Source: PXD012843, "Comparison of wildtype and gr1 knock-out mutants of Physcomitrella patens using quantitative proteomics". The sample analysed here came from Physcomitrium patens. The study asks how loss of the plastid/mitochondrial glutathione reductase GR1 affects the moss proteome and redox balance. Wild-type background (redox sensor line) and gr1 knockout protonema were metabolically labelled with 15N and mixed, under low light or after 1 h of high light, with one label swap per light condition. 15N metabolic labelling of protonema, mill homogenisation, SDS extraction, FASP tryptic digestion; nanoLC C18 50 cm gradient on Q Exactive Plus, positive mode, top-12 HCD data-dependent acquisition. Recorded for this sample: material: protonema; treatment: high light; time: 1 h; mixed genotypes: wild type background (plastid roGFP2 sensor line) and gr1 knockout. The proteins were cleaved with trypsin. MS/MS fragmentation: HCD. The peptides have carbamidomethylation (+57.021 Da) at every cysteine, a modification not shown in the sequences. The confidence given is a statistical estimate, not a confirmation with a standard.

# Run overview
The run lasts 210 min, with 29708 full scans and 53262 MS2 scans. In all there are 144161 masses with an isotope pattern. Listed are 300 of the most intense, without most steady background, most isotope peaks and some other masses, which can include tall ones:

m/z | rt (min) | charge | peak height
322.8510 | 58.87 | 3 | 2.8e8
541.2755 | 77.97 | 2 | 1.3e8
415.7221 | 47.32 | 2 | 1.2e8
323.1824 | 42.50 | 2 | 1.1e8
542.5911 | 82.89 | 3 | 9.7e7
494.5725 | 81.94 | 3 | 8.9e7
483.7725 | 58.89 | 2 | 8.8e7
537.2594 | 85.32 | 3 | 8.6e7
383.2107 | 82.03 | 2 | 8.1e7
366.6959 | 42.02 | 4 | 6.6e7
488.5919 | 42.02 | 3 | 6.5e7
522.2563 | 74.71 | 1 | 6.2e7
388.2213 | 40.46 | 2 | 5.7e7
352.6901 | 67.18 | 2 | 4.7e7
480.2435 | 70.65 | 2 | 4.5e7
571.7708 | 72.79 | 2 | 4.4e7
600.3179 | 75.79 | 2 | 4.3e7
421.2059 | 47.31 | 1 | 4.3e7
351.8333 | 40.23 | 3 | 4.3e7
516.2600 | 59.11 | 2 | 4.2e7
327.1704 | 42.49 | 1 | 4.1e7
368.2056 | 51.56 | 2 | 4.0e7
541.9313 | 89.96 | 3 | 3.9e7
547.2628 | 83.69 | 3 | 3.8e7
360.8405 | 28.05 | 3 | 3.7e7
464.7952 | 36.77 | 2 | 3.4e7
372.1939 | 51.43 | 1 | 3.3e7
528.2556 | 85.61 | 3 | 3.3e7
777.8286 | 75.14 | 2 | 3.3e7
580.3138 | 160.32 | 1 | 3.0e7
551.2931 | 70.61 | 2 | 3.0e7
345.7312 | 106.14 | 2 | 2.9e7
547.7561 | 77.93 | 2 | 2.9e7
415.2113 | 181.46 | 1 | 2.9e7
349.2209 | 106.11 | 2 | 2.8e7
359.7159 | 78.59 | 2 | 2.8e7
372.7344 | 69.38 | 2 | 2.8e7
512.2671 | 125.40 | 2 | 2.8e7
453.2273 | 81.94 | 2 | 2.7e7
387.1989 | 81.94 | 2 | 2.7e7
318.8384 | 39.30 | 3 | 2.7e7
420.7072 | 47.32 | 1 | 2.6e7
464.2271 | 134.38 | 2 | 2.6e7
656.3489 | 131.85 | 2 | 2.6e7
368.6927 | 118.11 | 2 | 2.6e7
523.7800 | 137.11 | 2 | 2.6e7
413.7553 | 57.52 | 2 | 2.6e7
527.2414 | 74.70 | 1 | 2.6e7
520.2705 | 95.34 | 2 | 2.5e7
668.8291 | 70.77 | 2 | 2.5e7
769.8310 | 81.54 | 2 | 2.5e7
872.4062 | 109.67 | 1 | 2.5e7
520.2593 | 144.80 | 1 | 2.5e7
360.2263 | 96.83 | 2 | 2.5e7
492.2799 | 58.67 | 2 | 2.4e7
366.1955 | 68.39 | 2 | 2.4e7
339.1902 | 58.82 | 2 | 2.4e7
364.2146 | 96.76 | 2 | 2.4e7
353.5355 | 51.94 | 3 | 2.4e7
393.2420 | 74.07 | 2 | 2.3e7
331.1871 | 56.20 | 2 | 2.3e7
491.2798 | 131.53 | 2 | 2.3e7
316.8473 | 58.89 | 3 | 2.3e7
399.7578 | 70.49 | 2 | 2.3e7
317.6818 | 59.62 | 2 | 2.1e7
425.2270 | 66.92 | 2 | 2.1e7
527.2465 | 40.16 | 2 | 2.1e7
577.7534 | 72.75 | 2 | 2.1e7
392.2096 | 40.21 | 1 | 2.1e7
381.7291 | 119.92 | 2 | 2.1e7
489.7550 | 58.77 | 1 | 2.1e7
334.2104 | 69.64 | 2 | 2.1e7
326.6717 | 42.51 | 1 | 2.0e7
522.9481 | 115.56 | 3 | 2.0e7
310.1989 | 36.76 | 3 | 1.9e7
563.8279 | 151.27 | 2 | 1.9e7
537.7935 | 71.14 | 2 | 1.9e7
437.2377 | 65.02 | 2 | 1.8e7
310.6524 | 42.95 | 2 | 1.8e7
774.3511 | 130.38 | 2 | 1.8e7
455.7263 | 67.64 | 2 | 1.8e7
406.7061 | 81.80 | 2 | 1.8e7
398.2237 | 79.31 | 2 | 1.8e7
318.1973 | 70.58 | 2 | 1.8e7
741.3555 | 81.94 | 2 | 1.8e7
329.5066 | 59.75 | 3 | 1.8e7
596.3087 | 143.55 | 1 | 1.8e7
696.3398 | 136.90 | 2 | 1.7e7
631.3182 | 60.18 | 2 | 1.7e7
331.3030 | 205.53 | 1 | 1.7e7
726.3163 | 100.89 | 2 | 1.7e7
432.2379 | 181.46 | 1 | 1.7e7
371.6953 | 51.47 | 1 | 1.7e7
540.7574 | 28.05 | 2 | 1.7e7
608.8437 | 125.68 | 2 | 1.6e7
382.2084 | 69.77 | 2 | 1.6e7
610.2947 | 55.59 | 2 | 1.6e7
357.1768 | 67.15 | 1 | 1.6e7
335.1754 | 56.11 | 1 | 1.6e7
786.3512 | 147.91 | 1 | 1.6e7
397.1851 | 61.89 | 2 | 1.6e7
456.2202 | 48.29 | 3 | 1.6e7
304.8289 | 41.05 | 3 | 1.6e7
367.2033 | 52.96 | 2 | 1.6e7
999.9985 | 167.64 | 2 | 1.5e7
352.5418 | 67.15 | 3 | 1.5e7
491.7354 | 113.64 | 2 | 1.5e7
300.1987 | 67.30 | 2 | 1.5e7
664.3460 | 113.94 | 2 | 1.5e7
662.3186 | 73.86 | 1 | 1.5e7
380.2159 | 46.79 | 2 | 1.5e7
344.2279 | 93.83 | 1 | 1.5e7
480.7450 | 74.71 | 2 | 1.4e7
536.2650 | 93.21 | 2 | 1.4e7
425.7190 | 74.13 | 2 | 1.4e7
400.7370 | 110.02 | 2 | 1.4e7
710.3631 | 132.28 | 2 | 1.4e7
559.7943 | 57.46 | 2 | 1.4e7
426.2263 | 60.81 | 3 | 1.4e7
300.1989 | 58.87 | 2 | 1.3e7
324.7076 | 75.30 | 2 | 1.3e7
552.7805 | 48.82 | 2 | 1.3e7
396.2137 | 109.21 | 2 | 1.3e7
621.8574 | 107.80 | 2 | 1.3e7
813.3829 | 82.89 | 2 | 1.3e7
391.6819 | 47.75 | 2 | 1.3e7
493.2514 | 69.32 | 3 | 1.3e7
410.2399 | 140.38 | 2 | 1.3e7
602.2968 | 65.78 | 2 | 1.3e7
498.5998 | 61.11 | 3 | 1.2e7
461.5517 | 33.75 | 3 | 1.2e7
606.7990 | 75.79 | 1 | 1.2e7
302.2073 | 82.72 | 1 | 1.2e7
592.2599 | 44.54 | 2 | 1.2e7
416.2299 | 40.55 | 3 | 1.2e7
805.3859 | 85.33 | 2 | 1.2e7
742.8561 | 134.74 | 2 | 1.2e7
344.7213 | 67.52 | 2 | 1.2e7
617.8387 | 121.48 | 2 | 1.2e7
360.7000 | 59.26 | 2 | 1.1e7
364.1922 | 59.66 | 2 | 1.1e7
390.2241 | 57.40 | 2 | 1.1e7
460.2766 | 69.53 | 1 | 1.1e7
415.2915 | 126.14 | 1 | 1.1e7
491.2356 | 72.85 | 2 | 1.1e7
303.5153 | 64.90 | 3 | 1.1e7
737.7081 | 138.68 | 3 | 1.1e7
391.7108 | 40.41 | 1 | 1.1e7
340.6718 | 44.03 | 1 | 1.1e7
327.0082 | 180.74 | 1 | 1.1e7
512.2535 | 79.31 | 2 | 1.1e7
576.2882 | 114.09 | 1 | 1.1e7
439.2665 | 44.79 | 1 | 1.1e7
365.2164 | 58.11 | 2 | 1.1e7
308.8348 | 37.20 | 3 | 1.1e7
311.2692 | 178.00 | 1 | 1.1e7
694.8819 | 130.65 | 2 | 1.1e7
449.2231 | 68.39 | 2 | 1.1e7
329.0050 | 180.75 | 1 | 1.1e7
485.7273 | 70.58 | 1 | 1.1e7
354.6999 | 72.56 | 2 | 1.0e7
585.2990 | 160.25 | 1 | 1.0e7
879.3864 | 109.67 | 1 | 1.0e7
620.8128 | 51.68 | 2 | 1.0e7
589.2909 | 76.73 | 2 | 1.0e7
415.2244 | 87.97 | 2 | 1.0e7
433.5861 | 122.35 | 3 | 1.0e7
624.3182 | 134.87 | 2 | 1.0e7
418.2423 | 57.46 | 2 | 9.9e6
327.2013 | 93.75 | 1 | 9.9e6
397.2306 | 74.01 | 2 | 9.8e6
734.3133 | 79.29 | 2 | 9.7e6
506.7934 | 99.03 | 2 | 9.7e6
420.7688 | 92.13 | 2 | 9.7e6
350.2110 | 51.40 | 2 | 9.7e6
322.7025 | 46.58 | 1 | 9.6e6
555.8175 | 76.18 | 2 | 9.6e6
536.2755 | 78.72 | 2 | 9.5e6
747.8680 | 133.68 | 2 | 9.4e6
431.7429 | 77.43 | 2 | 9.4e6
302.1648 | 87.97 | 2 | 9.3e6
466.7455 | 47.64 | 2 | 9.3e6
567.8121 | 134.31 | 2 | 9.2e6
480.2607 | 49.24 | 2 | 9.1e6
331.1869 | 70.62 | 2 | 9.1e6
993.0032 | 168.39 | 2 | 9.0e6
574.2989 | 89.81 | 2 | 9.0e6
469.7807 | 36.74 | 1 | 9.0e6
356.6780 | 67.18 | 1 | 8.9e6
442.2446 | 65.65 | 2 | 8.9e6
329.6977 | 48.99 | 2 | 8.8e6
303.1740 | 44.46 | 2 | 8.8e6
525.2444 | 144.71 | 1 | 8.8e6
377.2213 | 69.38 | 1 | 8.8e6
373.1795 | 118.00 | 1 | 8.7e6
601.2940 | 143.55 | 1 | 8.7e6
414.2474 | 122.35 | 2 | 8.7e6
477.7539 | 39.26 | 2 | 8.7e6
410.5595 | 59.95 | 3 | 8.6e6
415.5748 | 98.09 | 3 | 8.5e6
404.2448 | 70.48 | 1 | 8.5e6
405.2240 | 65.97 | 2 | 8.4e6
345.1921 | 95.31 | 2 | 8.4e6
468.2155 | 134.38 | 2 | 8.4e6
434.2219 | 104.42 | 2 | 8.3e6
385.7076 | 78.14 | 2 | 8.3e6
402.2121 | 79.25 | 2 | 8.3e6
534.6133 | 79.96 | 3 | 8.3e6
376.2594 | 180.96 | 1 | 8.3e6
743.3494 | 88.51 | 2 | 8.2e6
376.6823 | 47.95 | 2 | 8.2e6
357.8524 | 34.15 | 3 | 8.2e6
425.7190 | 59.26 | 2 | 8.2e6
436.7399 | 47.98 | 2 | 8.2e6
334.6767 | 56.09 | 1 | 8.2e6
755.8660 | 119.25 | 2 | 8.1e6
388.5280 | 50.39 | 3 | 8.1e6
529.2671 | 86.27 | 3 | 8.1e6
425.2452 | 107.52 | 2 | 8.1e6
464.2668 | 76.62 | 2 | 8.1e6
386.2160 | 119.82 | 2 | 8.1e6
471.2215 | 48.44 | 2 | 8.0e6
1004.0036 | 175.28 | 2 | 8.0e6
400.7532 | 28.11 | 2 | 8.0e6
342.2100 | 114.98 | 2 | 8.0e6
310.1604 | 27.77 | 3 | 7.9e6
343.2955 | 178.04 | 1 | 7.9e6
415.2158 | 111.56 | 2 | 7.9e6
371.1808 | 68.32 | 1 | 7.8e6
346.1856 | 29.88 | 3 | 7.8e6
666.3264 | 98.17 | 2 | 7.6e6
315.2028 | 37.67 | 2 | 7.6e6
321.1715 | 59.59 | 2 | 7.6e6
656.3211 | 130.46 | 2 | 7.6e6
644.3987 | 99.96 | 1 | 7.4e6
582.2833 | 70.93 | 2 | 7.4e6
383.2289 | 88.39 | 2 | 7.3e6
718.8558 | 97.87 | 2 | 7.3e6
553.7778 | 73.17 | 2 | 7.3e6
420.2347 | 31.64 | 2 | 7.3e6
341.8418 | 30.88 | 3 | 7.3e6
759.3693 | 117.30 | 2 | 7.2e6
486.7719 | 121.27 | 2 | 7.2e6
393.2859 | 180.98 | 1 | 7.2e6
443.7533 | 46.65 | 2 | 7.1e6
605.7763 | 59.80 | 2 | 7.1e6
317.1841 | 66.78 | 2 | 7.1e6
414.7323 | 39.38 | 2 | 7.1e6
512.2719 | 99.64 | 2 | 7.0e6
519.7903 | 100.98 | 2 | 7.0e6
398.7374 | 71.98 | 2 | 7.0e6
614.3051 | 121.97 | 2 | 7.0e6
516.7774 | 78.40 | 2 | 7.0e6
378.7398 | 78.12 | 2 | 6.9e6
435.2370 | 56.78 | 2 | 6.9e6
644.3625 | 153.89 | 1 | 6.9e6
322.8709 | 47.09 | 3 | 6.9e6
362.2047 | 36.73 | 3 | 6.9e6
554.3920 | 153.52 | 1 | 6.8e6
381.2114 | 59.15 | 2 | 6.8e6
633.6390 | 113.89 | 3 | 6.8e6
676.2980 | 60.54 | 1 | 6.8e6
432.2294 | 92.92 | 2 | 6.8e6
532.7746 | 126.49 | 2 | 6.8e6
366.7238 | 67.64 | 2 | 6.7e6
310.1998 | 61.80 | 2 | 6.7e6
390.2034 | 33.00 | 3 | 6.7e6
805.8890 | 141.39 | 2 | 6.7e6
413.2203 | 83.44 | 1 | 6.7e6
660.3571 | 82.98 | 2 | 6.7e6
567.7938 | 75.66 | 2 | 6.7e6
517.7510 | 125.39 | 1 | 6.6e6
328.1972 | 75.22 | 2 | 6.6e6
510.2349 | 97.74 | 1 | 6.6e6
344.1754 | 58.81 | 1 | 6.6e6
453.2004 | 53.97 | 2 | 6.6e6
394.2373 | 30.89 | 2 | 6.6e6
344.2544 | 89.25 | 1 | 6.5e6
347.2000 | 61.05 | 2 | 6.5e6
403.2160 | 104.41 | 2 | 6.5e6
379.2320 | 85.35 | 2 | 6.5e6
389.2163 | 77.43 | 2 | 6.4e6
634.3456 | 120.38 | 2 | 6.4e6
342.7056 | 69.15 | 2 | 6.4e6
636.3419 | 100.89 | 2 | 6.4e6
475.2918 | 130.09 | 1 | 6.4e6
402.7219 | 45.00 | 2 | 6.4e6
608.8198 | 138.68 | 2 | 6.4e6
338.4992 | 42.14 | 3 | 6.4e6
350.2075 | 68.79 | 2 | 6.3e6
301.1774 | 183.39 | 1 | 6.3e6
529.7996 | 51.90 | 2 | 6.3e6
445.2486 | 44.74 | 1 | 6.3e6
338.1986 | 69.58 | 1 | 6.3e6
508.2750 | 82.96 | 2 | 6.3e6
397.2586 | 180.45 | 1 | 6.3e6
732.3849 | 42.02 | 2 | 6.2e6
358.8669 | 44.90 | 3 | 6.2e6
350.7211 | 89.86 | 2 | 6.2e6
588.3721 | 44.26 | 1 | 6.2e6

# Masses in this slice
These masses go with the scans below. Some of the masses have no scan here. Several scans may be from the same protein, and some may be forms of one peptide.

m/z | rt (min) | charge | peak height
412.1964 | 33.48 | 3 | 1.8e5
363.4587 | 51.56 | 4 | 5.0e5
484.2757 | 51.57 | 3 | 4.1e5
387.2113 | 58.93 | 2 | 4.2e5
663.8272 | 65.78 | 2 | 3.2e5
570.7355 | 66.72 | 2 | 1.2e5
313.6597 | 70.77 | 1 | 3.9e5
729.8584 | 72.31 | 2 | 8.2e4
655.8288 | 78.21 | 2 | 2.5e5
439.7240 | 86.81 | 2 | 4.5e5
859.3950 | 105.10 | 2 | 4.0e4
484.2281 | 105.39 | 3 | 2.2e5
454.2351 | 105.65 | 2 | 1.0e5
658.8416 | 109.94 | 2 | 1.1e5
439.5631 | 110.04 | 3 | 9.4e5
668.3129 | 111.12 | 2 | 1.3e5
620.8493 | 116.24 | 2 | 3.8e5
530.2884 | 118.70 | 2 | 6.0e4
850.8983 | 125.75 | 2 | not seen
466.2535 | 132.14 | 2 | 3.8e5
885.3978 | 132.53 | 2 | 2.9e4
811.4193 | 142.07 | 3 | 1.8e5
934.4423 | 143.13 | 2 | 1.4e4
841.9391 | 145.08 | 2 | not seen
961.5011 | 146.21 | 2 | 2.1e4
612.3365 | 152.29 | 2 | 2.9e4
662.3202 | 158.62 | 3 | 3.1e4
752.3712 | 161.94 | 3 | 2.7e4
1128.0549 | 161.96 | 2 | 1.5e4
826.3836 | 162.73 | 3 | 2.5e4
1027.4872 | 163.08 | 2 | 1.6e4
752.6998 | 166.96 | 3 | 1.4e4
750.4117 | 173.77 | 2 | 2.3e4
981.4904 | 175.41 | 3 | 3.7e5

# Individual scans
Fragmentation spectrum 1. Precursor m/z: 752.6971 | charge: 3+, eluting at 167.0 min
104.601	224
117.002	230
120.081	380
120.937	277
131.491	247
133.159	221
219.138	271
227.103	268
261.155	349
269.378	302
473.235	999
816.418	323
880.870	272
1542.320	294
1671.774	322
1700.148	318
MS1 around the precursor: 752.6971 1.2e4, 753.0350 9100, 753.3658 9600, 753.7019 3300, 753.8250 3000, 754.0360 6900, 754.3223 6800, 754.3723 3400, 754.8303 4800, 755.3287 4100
Match: WADIVNPGCVNVDPVFPN[Deamidated]NK
Chance of being right: 0.55
Lower-ranked matches: something unlisted 0.45
From: Chlorophyll a-b binding protein, chloroplastic (LOC112287759, A0A2K1K0C7), if the peptide is right
Fragment ions:
immonium F	120.08
y2+	261.16
y4+	473.24
y7+	816.42
y15+	1671.77

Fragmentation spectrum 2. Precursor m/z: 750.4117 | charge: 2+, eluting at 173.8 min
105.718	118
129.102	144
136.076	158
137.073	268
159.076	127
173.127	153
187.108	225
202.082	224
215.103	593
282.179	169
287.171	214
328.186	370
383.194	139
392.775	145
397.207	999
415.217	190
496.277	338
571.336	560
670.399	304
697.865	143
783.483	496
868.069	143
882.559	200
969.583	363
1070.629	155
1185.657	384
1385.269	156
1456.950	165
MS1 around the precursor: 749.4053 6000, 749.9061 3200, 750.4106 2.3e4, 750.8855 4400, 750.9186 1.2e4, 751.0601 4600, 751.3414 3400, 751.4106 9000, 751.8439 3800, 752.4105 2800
Match: SGGLDTSVIVPWLR
Chance of being right: 0.99
From: argininosuccinate synthase (LOC112286250, A0A2K1LAQ9)
Fragment ions:
b3+	202.08
y4+	571.34
y5+	670.40
y6+	783.48
y7+	882.56
y8+	969.58
y9+	1070.63
y10+	1185.66

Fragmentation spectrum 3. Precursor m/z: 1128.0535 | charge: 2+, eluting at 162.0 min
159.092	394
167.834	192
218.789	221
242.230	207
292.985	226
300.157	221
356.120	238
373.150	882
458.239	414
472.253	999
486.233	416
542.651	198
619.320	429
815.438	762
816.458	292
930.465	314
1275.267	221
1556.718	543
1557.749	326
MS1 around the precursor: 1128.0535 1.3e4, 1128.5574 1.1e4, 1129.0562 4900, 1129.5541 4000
Match: WADIVNPGCVNVDPVFPNNK
Chance of being right: 0.90
From: Chlorophyll a-b binding protein, chloroplastic (LOC112287759, A0A2K1K0C7)
Fragment ions:
immonium W	159.09
internal-ADI	300.16
b3+	373.15
a4+	458.24
y4+	472.25
b4+	486.23
y5+	619.32
y7+	815.44
y8+	930.47

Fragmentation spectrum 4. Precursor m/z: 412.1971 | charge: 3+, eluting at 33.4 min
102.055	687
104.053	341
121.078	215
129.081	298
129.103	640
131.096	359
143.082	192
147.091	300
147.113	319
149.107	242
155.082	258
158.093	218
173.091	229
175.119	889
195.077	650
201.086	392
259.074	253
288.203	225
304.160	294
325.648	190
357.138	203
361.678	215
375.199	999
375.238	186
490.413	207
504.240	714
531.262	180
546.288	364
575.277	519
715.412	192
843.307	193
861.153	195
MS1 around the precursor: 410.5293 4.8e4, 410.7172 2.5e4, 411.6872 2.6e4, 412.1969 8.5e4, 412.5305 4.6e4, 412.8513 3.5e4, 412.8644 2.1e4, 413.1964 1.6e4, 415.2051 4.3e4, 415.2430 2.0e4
Match: MKAEAEAEAER
Chance of being right: 0.98
From: DUF7733 domain-containing protein (PHYPA_016695, A0A2K1JS01)
Fragment ions:
immonium E	102.06
immonium M	104.05
y1-NH3+	158.09
y1+	175.12
y2+	304.16
y3+	375.20
y4+	504.24
b5+	531.26
y5+	575.28

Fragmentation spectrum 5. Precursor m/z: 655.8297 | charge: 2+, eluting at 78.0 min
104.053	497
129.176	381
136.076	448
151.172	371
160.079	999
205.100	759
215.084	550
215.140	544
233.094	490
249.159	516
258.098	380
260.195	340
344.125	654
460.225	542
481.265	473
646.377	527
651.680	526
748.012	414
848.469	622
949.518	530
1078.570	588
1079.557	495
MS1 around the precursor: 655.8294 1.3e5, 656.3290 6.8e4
Match: MTETTTGEVTLK
Chance of being right: 0.90
From: argininosuccinate synthase (LOC112286250, A0A2K1LAQ9)
Fragment ions:
immonium M	104.05
a2+	205.10
b2-H2O+	215.08
internal-TL	215.14
b2+	233.09
y2+	260.20
b3-H2O+	344.13
y6+	646.38
y8+	848.47
y9+	949.52
y10+	1078.57

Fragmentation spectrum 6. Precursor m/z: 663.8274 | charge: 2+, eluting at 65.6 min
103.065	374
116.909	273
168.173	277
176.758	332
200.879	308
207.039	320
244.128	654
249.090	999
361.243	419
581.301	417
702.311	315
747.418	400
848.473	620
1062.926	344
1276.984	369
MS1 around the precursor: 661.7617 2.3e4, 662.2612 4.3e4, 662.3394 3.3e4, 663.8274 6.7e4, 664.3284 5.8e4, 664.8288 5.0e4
Match: M[Oxidation]TETTTGEVTLK
Chance of being right: 0.90
From: argininosuccinate synthase (LOC112286250, A0A2K1LAQ9)
Fragment ions:
b2+	249.09
y3+	361.24
y11-H2O++	581.30
y7+	747.42
y8+	848.47

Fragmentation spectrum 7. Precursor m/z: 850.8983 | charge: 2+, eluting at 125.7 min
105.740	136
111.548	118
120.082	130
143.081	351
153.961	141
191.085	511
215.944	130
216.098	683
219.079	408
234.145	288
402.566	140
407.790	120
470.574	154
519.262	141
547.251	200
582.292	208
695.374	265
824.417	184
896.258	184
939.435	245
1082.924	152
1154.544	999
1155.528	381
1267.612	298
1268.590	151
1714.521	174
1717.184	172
Match: SMSQLSQDEINSFSK
Chance of being right: 0.99
From: Zeta toxin domain-containing protein (LOC112276807, A0A2K1L007)
Fragment ions:
immonium F	120.08
a2+	191.09
internal-SQ	216.10
b2+	219.08
y2+	234.15
a5+	519.26
b5+	547.25
y5+	582.29
y6+	695.37
y7+	824.42
y8+	939.44
y10+	1154.54
y11+	1267.61

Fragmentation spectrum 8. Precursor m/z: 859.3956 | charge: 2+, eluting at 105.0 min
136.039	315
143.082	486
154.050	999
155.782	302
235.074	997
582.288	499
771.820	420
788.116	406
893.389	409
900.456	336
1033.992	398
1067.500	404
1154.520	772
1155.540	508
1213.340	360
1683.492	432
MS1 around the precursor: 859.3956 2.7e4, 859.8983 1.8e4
Match: SM[Oxidation]SQLSQDEINSFSK via the M+1 peak
Chance of being right: 0.85
Lower-ranked matches: something unlisted 0.15
From: Zeta toxin domain-containing protein (LOC112276807, A0A2K1L007)
Fragment ions:
b2+	235.07
y5+	582.29
y9+	1067.50
y10+	1154.52

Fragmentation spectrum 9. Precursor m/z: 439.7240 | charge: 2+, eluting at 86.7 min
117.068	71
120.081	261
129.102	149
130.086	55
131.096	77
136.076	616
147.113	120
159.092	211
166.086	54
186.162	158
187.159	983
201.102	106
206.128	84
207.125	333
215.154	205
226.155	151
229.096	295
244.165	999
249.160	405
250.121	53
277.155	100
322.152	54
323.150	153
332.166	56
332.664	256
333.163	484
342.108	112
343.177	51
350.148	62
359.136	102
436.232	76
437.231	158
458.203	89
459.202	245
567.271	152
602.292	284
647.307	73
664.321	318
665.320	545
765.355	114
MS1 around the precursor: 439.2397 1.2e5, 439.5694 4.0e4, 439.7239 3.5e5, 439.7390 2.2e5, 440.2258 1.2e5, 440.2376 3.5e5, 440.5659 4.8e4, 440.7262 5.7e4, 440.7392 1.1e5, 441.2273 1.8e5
Match: IYWGDPK
Chance of being right: 0.95
From: UspA domain-containing protein (LOC112272951, A9U0C0)
Fragment ions:
y1-H2O+	129.10
y1-NH3+	130.09
immonium Y	136.08
y1+	147.11
immonium W	159.09
y2-H2O+	226.16
y2+	244.17
a2+	249.16
b2+	277.16
internal-WGD	359.14
y5+	602.29
y6+	765.36

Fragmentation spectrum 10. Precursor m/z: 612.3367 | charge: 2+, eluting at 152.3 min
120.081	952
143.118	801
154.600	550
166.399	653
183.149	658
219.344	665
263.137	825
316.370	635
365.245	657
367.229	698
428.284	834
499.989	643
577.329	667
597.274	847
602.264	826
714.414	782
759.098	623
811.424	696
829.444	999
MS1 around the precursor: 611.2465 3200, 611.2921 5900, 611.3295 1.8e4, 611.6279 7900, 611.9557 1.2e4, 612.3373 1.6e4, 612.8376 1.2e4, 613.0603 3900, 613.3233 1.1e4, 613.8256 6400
Match: [Gln->pyro-Glu]-QLGLDTANPIAK
Chance of being right: 0.90
From: Zeta toxin domain-containing protein (LOC112276807, A0A2K1L007)
Fragment ions:
y4+	428.28
y7+	714.41
y8-H2O+	811.42
y8+	829.44

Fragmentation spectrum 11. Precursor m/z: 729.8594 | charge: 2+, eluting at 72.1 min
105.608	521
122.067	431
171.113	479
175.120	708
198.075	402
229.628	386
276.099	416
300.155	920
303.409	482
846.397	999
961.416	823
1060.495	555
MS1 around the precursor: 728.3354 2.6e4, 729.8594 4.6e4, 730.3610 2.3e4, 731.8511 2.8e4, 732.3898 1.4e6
Match: IGEVVDGPGNSADTK
Chance of being right: 0.90
From: Phospholipase A-2-activating protein (LOC112290545, A0A2K1JMQ7)
Fragment ions:
b2+	171.11
b3+	300.16
y9+	846.40
y10+	961.42
y11+	1060.50

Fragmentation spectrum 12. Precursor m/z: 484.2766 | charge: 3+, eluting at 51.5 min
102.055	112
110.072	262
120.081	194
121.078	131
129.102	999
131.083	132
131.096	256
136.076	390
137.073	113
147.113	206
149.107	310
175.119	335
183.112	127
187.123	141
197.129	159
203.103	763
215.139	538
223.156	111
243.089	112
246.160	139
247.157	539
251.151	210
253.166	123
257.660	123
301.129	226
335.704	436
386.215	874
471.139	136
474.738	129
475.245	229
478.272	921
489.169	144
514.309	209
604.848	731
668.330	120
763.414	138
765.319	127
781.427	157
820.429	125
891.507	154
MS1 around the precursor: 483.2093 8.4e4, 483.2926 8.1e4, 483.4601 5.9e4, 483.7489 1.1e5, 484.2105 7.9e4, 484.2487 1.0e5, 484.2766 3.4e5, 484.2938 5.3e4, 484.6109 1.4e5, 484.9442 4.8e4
Match: EIIRPGN[Deamidated]GVKPNR
Chance of being right: 0.85
Lower-ranked matches: something unlisted 0.15
From: peptidylprolyl isomerase (LOC112274967, A0A2K1L9Z1)
Fragment ions:
a1+	102.06
y1+	175.12
a2+	215.14
y4++	257.66
y6++	335.70
y3+	386.22
p-H2O+++	478.27
y4+	514.31
y11++	604.85
b7-H2O+	763.41
b7+	781.43
b8-H2O+	820.43

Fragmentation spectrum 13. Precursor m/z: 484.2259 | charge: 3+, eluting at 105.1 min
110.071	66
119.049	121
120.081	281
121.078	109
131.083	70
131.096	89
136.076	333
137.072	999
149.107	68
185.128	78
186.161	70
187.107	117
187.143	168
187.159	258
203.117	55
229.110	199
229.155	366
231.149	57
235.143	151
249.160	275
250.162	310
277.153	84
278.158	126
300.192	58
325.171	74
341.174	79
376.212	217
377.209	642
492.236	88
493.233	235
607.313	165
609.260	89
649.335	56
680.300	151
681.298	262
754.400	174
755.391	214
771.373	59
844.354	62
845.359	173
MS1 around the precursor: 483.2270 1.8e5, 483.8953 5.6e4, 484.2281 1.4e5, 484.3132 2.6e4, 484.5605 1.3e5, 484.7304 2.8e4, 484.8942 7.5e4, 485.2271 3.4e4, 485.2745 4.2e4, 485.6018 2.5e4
Match: no peptide assigned

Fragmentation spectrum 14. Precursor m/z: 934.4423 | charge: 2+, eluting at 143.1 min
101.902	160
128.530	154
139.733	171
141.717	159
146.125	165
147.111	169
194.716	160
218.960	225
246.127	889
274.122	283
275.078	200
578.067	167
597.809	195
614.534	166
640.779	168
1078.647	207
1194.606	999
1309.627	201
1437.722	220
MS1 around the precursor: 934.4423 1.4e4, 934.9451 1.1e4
Match: CLGDLDPNSGSVTELYK
Chance of being right: 0.90
From: Zeta toxin domain-containing protein (LOC112276807, A0A2K1L007)
Fragment ions:
y1+	147.11
a2+	246.13
b2+	274.12
y11++	597.81
y11+	1194.61
y12+	1309.63

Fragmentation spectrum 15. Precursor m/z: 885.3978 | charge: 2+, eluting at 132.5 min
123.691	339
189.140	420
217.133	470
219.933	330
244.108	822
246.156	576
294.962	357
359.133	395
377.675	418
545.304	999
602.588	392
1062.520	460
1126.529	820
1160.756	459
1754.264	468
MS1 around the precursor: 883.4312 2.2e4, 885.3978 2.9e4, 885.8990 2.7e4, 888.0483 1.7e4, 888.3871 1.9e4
Match: GWDEGVM[Oxidation]SM[Oxidation]SIGEIAR
Chance of being right: 0.90
From: peptidylprolyl isomerase (LOC112274967, A0A2K1L9Z1)
Fragment ions:
b2+	244.11
y2+	246.16
b3+	359.13
y5+	545.30
y10-CH4SO+	1062.52
y10+	1126.53

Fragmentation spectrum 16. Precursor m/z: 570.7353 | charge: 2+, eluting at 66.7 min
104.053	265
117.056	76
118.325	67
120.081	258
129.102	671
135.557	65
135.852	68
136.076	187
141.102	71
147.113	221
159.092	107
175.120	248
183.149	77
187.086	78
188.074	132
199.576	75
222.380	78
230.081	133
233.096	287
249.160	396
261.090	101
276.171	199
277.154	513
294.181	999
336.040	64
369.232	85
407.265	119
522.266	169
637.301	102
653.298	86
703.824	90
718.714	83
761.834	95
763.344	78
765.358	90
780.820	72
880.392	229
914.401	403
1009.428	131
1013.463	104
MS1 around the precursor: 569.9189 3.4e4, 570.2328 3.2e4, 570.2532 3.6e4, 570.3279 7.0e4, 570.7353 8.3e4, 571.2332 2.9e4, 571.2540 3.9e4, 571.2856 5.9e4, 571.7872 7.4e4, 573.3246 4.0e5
Match: MEDQDAFER
Chance of being right: 0.99
From: PCI domain-containing protein (LOC112294792, A9SDG8)
Fragment ions:
immonium M	104.05
immonium F	120.08
y1+	175.12
a2+	233.10
b2+	261.09
y4+	522.27
y5+	637.30
y6+	765.36
y7+	880.39
y8+	1009.43

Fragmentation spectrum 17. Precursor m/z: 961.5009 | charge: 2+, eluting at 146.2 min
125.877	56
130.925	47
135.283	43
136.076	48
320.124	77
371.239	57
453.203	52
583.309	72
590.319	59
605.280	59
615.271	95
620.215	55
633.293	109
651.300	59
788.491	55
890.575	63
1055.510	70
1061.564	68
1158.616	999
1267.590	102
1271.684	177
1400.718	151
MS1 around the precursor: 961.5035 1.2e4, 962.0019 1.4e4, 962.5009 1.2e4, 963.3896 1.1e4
Match: YSSLAELPEGSVVGSASLR
Chance of being right: 0.90
From: Porphobilinogen deaminase, chloroplastic (LOC112282646, A0A2K1KK12)
Fragment ions:
immonium Y	136.08
b3-H2O+	320.12
y6+	590.32
b6-H2O+	633.29
b6+	651.30
y11+	1061.56
y12+	1158.62
y13+	1271.68
y14+	1400.72

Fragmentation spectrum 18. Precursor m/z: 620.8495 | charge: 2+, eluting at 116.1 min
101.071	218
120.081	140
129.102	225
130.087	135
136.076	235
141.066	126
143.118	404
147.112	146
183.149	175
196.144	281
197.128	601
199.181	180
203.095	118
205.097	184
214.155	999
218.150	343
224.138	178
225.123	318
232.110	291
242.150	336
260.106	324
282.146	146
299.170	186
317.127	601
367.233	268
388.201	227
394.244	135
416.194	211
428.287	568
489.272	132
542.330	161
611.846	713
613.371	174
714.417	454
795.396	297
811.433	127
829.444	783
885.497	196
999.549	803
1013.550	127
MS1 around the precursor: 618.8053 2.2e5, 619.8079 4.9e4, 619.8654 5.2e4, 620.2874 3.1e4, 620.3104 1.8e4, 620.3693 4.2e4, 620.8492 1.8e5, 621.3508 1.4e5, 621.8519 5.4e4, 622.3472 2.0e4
Compared with scan 10, the neutral mass is about 17.03 Da heavier. Shared peaks include scan 10's y4+, y7+ and y8+.
Match: QLGLDTANPIAK
Chance of being right: 0.99
From: Zeta toxin domain-containing protein (LOC112276807, A0A2K1L007)
Fragment ions:
a1+	101.07
y1-H2O+	129.10
y1-NH3+	130.09
y1+	147.11
a2+	214.16
y2+	218.15
b2-H2O+	224.14
b2-NH3+	225.12
b2+	242.15
b3-NH3+	282.15
b3+	299.17
b4-H2O+	394.24
y4+	428.29
y5+	542.33
p-H2O++	611.85
y6+	613.37
y7+	714.42
b8-H2O+	795.40
y8-H2O+	811.43
y8+	829.44
y10+	999.55

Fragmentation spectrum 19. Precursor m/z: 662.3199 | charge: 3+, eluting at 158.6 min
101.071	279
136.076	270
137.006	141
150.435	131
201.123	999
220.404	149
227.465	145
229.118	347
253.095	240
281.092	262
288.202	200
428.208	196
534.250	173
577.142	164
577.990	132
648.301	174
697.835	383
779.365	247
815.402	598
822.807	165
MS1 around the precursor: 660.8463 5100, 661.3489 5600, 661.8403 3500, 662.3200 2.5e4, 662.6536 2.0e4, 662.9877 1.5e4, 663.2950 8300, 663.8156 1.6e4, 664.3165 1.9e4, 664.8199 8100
Match: DLQAYVLDDHPDWEIR
Chance of being right: 0.90
From: a variant or close relative of PCI domain-containing protein (LOC112294792, A9SDG8)
Fragment ions:
immonium Q	101.07
immonium Y	136.08
a2+	201.12
b2+	229.12
y2+	288.20
b4+	428.21
y8++	534.25
y10++	648.30
y11++	697.84
y12++	779.37
y6+	815.40

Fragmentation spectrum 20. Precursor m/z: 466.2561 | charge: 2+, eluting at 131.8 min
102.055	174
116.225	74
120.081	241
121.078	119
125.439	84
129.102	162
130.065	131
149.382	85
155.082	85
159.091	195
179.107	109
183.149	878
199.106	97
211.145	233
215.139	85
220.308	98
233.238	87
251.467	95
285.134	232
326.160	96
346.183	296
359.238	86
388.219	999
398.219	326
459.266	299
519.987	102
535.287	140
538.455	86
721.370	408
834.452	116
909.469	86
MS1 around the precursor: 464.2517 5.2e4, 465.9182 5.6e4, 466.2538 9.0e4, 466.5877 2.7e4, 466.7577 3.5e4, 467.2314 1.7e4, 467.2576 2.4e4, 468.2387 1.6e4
Match: PLWFPGSK
Chance of being right: 0.99
From: Chlorophyll a-b binding protein, chloroplastic (LOC112287759, A0A2K1K0C7)
Fragment ions:
immonium F	120.08
y1-H2O+	129.10
internal-PG	155.08
immonium W	159.09
a2+	183.15
b2+	211.15
y4+	388.22
y5+	535.29
y6+	721.37
y7+	834.45

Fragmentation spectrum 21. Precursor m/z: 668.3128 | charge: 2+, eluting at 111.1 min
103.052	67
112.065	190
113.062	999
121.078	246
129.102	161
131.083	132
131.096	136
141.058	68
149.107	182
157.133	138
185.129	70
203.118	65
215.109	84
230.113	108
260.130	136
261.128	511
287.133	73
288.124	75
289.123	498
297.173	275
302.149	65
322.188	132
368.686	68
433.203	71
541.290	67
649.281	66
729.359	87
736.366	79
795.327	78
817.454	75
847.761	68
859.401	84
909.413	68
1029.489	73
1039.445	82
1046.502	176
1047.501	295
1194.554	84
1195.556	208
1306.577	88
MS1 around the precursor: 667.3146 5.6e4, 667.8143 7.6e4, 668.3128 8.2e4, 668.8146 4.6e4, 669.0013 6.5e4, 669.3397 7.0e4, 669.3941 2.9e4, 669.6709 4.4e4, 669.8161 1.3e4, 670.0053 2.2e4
Match: not identified

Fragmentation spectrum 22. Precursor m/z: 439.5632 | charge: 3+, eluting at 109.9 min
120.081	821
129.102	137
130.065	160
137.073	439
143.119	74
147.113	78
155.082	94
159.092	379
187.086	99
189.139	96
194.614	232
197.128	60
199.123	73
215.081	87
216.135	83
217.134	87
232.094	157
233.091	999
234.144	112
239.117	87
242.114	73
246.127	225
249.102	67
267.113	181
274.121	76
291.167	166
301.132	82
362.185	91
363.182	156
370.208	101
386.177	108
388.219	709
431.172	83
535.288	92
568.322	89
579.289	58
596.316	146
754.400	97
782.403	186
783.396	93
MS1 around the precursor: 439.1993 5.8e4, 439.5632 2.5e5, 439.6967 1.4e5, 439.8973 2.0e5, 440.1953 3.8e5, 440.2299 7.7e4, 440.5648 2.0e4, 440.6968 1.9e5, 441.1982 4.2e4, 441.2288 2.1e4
Against scan 20, the neutral mass is about 385.17 Da heavier. The peaks in common include that scan's y4+ and y5+. Shifted by that mass: that scan's b2+ to 596.32 (b5+ here).
Match: NDRPLWFPGSK
Chance of being right: 0.99
From: Chlorophyll a-b binding protein, chloroplastic (LOC112287759, A0A2K1K0C7)
Fragment ions:
immonium F	120.08
y1-H2O+	129.10
y1+	147.11
internal-PG	155.08
immonium W	159.09
y4++	194.61
y2-H2O+	216.14
y2+	234.14
internal-PGS	242.11
y3+	291.17
y4-H2O+	370.21
b3+	386.18
y4+	388.22
y5+	535.29
a5+	568.32
b5-NH3+	579.29
b5+	596.32
a6+	754.40
b6+	782.40

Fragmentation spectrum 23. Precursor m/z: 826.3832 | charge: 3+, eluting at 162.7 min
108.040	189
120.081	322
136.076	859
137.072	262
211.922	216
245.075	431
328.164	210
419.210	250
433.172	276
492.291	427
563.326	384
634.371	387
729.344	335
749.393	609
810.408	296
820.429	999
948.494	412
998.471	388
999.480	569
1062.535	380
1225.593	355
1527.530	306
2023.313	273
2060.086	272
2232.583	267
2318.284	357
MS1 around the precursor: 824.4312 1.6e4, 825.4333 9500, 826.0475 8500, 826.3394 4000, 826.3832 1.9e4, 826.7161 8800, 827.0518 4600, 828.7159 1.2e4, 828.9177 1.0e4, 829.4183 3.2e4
Match: EDISSFEEGSGIYNQADAAGFIR via the M+1 peak
Chance of being right: 0.90
From: argininosuccinate synthase (LOC112286250, A0A2K1LAQ9)
Fragment ions:
immonium F	120.08
immonium Y	136.08
b2+	245.08
y4+	492.29
y5+	563.33
y6+	634.37
y7+	749.39
y8+	820.43
y9+	948.49
y10+	1062.54
y11+	1225.59

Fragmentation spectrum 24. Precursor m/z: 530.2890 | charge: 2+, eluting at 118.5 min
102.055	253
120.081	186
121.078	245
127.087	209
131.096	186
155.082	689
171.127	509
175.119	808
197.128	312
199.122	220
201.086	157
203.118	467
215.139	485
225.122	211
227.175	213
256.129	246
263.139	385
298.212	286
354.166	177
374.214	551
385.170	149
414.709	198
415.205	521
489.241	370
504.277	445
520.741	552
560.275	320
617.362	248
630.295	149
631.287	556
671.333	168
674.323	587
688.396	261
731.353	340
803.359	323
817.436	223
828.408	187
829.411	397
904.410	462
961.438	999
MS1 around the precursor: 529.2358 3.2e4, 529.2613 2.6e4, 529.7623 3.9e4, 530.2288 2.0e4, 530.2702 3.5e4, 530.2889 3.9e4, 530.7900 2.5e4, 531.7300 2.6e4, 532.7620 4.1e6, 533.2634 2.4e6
Match: ELEALTLDR
Chance of being right: 0.99
From: argininosuccinate synthase (LOC112286250, A0A2K1LAQ9)
Fragment ions:
a1+	102.06
y1+	175.12
a2+	215.14
b2-H2O+	225.12
b3-H2O+	354.17
y4+	504.28
y5+	617.36
y6+	688.40
y7+	817.44

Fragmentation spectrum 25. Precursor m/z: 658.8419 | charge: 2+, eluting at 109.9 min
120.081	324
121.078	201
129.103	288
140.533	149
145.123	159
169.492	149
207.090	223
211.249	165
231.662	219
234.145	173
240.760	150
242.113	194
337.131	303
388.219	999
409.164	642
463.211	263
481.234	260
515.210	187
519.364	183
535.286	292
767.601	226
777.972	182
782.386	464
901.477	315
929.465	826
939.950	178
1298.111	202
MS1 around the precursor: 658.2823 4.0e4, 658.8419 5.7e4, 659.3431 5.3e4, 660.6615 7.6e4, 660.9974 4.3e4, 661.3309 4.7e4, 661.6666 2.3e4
The same neutral mass as scan 22, at another charge and at about the same time. Recurring here: that scan's b6+, y2+, y4+ and y5+.
Match: NDRPLWFPGSK
Chance of being right: 0.75
Lower-ranked matches: something unlisted 0.25
From: Chlorophyll a-b binding protein, chloroplastic (LOC112287759, A0A2K1K0C7), if the peptide is right
Fragment ions:
immonium F	120.08
y1-H2O+	129.10
y2+	234.15
internal-PGS	242.11
y4+	388.22
y5+	535.29
b6+	782.39
b7+	929.47

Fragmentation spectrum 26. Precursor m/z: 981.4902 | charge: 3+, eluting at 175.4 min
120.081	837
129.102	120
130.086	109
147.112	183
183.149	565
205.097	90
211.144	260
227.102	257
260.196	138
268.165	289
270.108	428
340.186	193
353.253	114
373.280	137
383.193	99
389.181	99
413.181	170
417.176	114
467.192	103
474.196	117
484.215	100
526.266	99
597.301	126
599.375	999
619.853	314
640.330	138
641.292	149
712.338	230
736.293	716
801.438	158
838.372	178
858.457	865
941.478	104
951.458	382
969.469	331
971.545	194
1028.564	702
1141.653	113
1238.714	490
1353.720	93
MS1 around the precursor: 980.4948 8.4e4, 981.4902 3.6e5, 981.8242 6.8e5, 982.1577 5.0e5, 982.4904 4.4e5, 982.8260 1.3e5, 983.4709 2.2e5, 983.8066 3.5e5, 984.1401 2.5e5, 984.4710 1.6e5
Match: APEWLDGSLPGDFGFDPLGLGSDPELLK
Chance of being right: 0.99
From: Chlorophyll a-b binding protein, chloroplastic (LOC112287759, A0A2K1K0C7)
Fragment ions:
immonium F	120.08
y1-H2O+	129.10
y1-NH3+	130.09
y1+	147.11
internal-LP-CO	183.15
internal-FG	205.10
internal-LP	211.14
internal-PE	227.10
y2+	260.20
internal-LPG	268.17
internal-PGD	270.11
internal-PEL	340.19
y3+	373.28
internal-LPGD	383.19
internal-PEW	413.18
internal-PGDF	417.18
internal-DFGF	467.19
internal-PGDFG	474.20
b4+	484.22
internal-PEWL	526.27
b5+	597.30
y5+	599.38
y12++	619.85
internal-PEWLD	641.29
b6+	712.34
y7+	801.44
b8-H2O+	838.37
y8+	858.46
a9+	941.48
b9-H2O+	951.46
b9+	969.47
y9+	971.55
y10+	1028.56
y11+	1141.65
y12+	1238.71
y13+	1353.72

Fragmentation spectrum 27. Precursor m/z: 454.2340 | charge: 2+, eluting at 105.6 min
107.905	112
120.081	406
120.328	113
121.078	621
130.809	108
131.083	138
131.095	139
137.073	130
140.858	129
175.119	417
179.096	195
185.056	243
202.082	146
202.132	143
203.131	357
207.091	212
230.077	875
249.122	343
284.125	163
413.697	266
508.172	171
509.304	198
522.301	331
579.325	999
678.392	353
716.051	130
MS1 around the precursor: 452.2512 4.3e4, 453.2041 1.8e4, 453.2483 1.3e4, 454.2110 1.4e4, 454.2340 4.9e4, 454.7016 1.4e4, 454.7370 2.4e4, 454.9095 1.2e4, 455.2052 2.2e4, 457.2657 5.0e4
Match: DNVGSFLR
Chance of being right: 0.98
From: Enolase-phosphatase E1 (LOC112281707, A0A2K1KQC2)
Fragment ions:
immonium F	120.08
y1+	175.12
a2+	202.08
b2+	230.08
y4+	522.30
y5+	579.33
y6+	678.39

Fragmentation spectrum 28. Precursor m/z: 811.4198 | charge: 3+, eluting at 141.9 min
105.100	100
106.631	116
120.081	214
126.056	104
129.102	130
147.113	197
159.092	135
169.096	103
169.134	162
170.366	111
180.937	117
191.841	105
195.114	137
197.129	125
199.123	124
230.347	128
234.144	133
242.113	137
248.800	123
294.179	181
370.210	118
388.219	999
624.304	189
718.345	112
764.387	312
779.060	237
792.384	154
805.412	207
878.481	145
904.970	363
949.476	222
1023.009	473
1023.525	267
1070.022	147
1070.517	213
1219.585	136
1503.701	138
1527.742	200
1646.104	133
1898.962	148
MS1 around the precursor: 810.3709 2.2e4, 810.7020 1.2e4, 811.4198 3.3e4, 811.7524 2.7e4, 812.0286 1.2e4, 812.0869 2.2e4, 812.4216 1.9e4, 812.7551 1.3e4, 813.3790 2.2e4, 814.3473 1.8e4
Against scan 22, the neutral mass is about 1115.57 Da heavier. The peaks in common include that scan's y1+, y2+ and y4+.
Match: PPVSNEPALPNNDRPLWFPGSK
Chance of being right: 0.90
From: Chlorophyll a-b binding protein, chloroplastic (LOC112287759, A0A2K1K0C7)
Fragment ions:
immonium F	120.08
y1-H2O+	129.10
y1+	147.11
immonium W	159.09
internal-PA	169.10
internal-PV-CO	169.13
b2+	195.11
internal-PV	197.13
y2+	234.14
internal-PGS	242.11
b3+	294.18
y4-H2O+	370.21
y4+	388.22
b6+	624.30
y13++	764.39
y21+++	779.06
b8+	792.38
p-H2O+++	805.41
y16++	904.97
b17++	949.48
b18++	1023.01
y19++	1070.02
y19++ M+1	1070.52
y13+	1527.74

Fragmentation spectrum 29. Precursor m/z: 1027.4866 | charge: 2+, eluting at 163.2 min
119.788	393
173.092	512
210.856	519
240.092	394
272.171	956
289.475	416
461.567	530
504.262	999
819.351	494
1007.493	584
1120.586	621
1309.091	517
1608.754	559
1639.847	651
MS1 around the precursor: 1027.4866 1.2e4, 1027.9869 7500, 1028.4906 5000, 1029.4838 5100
Match: ATADSDSSAQIQEFVEDLK
Chance of being right: 0.90
From: Cyanobacterial aminoacyl-tRNA synthetase CAAD domain-containing protein (LOC112273657, A0A2K1IU30)
Fragment ions:
b2+	173.09
y4+	504.26
y8+	1007.49
y9+	1120.59
y14+	1608.75

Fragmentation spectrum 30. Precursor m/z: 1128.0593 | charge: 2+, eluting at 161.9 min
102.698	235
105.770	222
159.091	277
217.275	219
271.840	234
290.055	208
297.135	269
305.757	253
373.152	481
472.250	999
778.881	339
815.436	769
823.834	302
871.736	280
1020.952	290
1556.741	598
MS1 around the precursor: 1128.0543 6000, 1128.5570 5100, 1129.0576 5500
Same precursor as scan 3 and at about the same time. Recurring here: scan 3's b3+, y4+ and y7+.
Match: WADIVNPGCVNVDPVFPNNK
Chance of being right: 0.60
Lower-ranked matches: something unlisted 0.40
From: Chlorophyll a-b binding protein, chloroplastic (LOC112287759, A0A2K1K0C7), if the peptide is right
Fragment ions:
immonium W	159.09
b3+	373.15
y4+	472.25
y14++	778.88
y7+	815.44
y14+	1556.74

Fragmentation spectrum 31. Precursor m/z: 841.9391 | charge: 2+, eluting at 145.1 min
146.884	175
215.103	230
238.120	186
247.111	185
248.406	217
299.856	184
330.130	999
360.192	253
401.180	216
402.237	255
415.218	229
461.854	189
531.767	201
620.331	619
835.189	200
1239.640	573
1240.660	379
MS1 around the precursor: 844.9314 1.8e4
Match: VDDLPGIEALQEPGTK via the M+1 peak
Chance of being right: 0.90
From: Phospholipase A-2-activating protein (LOC112290545, A0A2K1JMQ7)
Fragment ions:
b2+	215.10
b3+	330.13
y4+	402.24
y12++	620.33
y12+	1239.64

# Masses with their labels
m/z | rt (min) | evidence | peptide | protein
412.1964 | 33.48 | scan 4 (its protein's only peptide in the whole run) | MKAEAEAEAER | DUF7733 domain-containing protein (A0A2K1JS01) (rests on one peptide)
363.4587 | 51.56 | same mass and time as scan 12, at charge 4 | EIIRPGN[Deamidated]GVKPNR | peptidylprolyl isomerase (A0A2K1L9Z1)
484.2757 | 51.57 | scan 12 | EIIRPGN[Deamidated]GVKPNR | peptidylprolyl isomerase (A0A2K1L9Z1)
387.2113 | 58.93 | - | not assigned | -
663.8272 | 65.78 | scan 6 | M[Oxidation]TETTTGEVTLK | argininosuccinate synthase (A0A2K1LAQ9)
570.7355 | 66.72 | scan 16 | MEDQDAFER | PCI domain-containing protein (A9SDG8)
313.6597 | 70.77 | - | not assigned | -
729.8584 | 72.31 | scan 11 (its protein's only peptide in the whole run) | IGEVVDGPGNSADTK | Phospholipase A-2-activating protein (A0A2K1JMQ7) (rests on one peptide)
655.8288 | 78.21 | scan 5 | MTETTTGEVTLK | argininosuccinate synthase (A0A2K1LAQ9)
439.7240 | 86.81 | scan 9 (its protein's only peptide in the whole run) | IYWGDPK | UspA domain-containing protein (A9U0C0) (rests on one peptide)
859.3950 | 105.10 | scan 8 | SM[Oxidation]SQLSQDEINSFSK via the M+1 peak | Zeta toxin domain-containing protein (A0A2K1L007)
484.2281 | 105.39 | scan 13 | not assigned | -
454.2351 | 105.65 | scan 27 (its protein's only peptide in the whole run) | DNVGSFLR | Enolase-phosphatase E1 (A0A2K1KQC2) (rests on one peptide)
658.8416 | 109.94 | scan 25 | NDRPLWFPGSK (uncertain) | Chlorophyll a-b binding protein, chloroplastic (A0A2K1K0C7), if the peptide is right
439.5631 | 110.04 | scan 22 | NDRPLWFPGSK | Chlorophyll a-b binding protein, chloroplastic (A0A2K1K0C7)
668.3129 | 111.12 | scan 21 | not assigned | -
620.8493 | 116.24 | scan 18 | QLGLDTANPIAK | Zeta toxin domain-containing protein (A0A2K1L007)
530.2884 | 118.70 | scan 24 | ELEALTLDR | argininosuccinate synthase (A0A2K1LAQ9)
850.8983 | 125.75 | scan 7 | SMSQLSQDEINSFSK | Zeta toxin domain-containing protein (A0A2K1L007)
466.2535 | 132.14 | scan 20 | PLWFPGSK | Chlorophyll a-b binding protein, chloroplastic (A0A2K1K0C7)
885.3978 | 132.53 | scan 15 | GWDEGVM[Oxidation]SM[Oxidation]SIGEIAR | peptidylprolyl isomerase (A0A2K1L9Z1)
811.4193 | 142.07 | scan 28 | PPVSNEPALPNNDRPLWFPGSK | Chlorophyll a-b binding protein, chloroplastic (A0A2K1K0C7)
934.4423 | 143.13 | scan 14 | CLGDLDPNSGSVTELYK | Zeta toxin domain-containing protein (A0A2K1L007)
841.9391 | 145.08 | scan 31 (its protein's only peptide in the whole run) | VDDLPGIEALQEPGTK via the M+1 peak | Phospholipase A-2-activating protein (A0A2K1JMQ7) (rests on one peptide)
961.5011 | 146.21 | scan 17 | YSSLAELPEGSVVGSASLR | Porphobilinogen deaminase, chloroplastic (A0A2K1KK12)
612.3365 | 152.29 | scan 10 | [Gln->pyro-Glu]-QLGLDTANPIAK | Zeta toxin domain-containing protein (A0A2K1L007)
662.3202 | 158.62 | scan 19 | DLQAYVLDDHPDWEIR | a variant or close relative of PCI domain-containing protein (A9SDG8)
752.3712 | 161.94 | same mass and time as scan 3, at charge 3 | WADIVNPGCVNVDPVFPNNK | Chlorophyll a-b binding protein, chloroplastic (A0A2K1K0C7)
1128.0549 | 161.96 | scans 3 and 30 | WADIVNPGCVNVDPVFPNNK | Chlorophyll a-b binding protein, chloroplastic (A0A2K1K0C7)
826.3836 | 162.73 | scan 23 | EDISSFEEGSGIYNQADAAGFIR via the M+1 peak | argininosuccinate synthase (A0A2K1LAQ9)
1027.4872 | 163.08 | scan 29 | ATADSDSSAQIQEFVEDLK | Cyanobacterial aminoacyl-tRNA synthetase CAAD domain-containing protein (A0A2K1IU30)
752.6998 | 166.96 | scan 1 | WADIVNPGCVNVDPVFPN[Deamidated]NK (uncertain) | Chlorophyll a-b binding protein, chloroplastic (A0A2K1K0C7), if the peptide is right
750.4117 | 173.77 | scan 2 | SGGLDTSVIVPWLR | argininosuccinate synthase (A0A2K1LAQ9)
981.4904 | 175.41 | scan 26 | APEWLDGSLPGDFGFDPLGLGSDPELLK | Chlorophyll a-b binding protein, chloroplastic (A0A2K1K0C7)

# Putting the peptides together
- Scans 2, 5, 6, 23 and 24: 4 peptides of argininosuccinate synthase (LOC112286250, A0A2K1LAQ9). These scans cover residues 92-105, 369-377, 414-425 and 445-467 of its 483 residues.
- Scans 3, 20, 22, 26 and 28: 5 peptides of Chlorophyll a-b binding protein, chloroplastic (LOC112287759, A0A2K1K0C7). These scans cover residues 52-101 and 169-188 of its 273 residues. Scans 1, 25 and 30 may belong here too.
- Scans 7, 8, 10, 14 and 18: 3 peptides of Zeta toxin domain-containing protein (LOC112276807, A0A2K1L007). These scans cover residues 59-70, 459-475 and 520-534 of its 534 residues.
- Scans 11 and 31: 2 peptides of Phospholipase A-2-activating protein (LOC112290545, A0A2K1JMQ7). These scans cover residues 327-342 and 370-384 of its 768 residues.
- Scans 12 and 15: 2 peptides of peptidylprolyl isomerase (LOC112274967, A0A2K1L9Z1). These scans cover residues 6-18 and 62-77 of its 112 residues.
- Scans 16 and 19: 2 peptides of PCI domain-containing protein (LOC112294792, A9SDG8) or of its close relatives.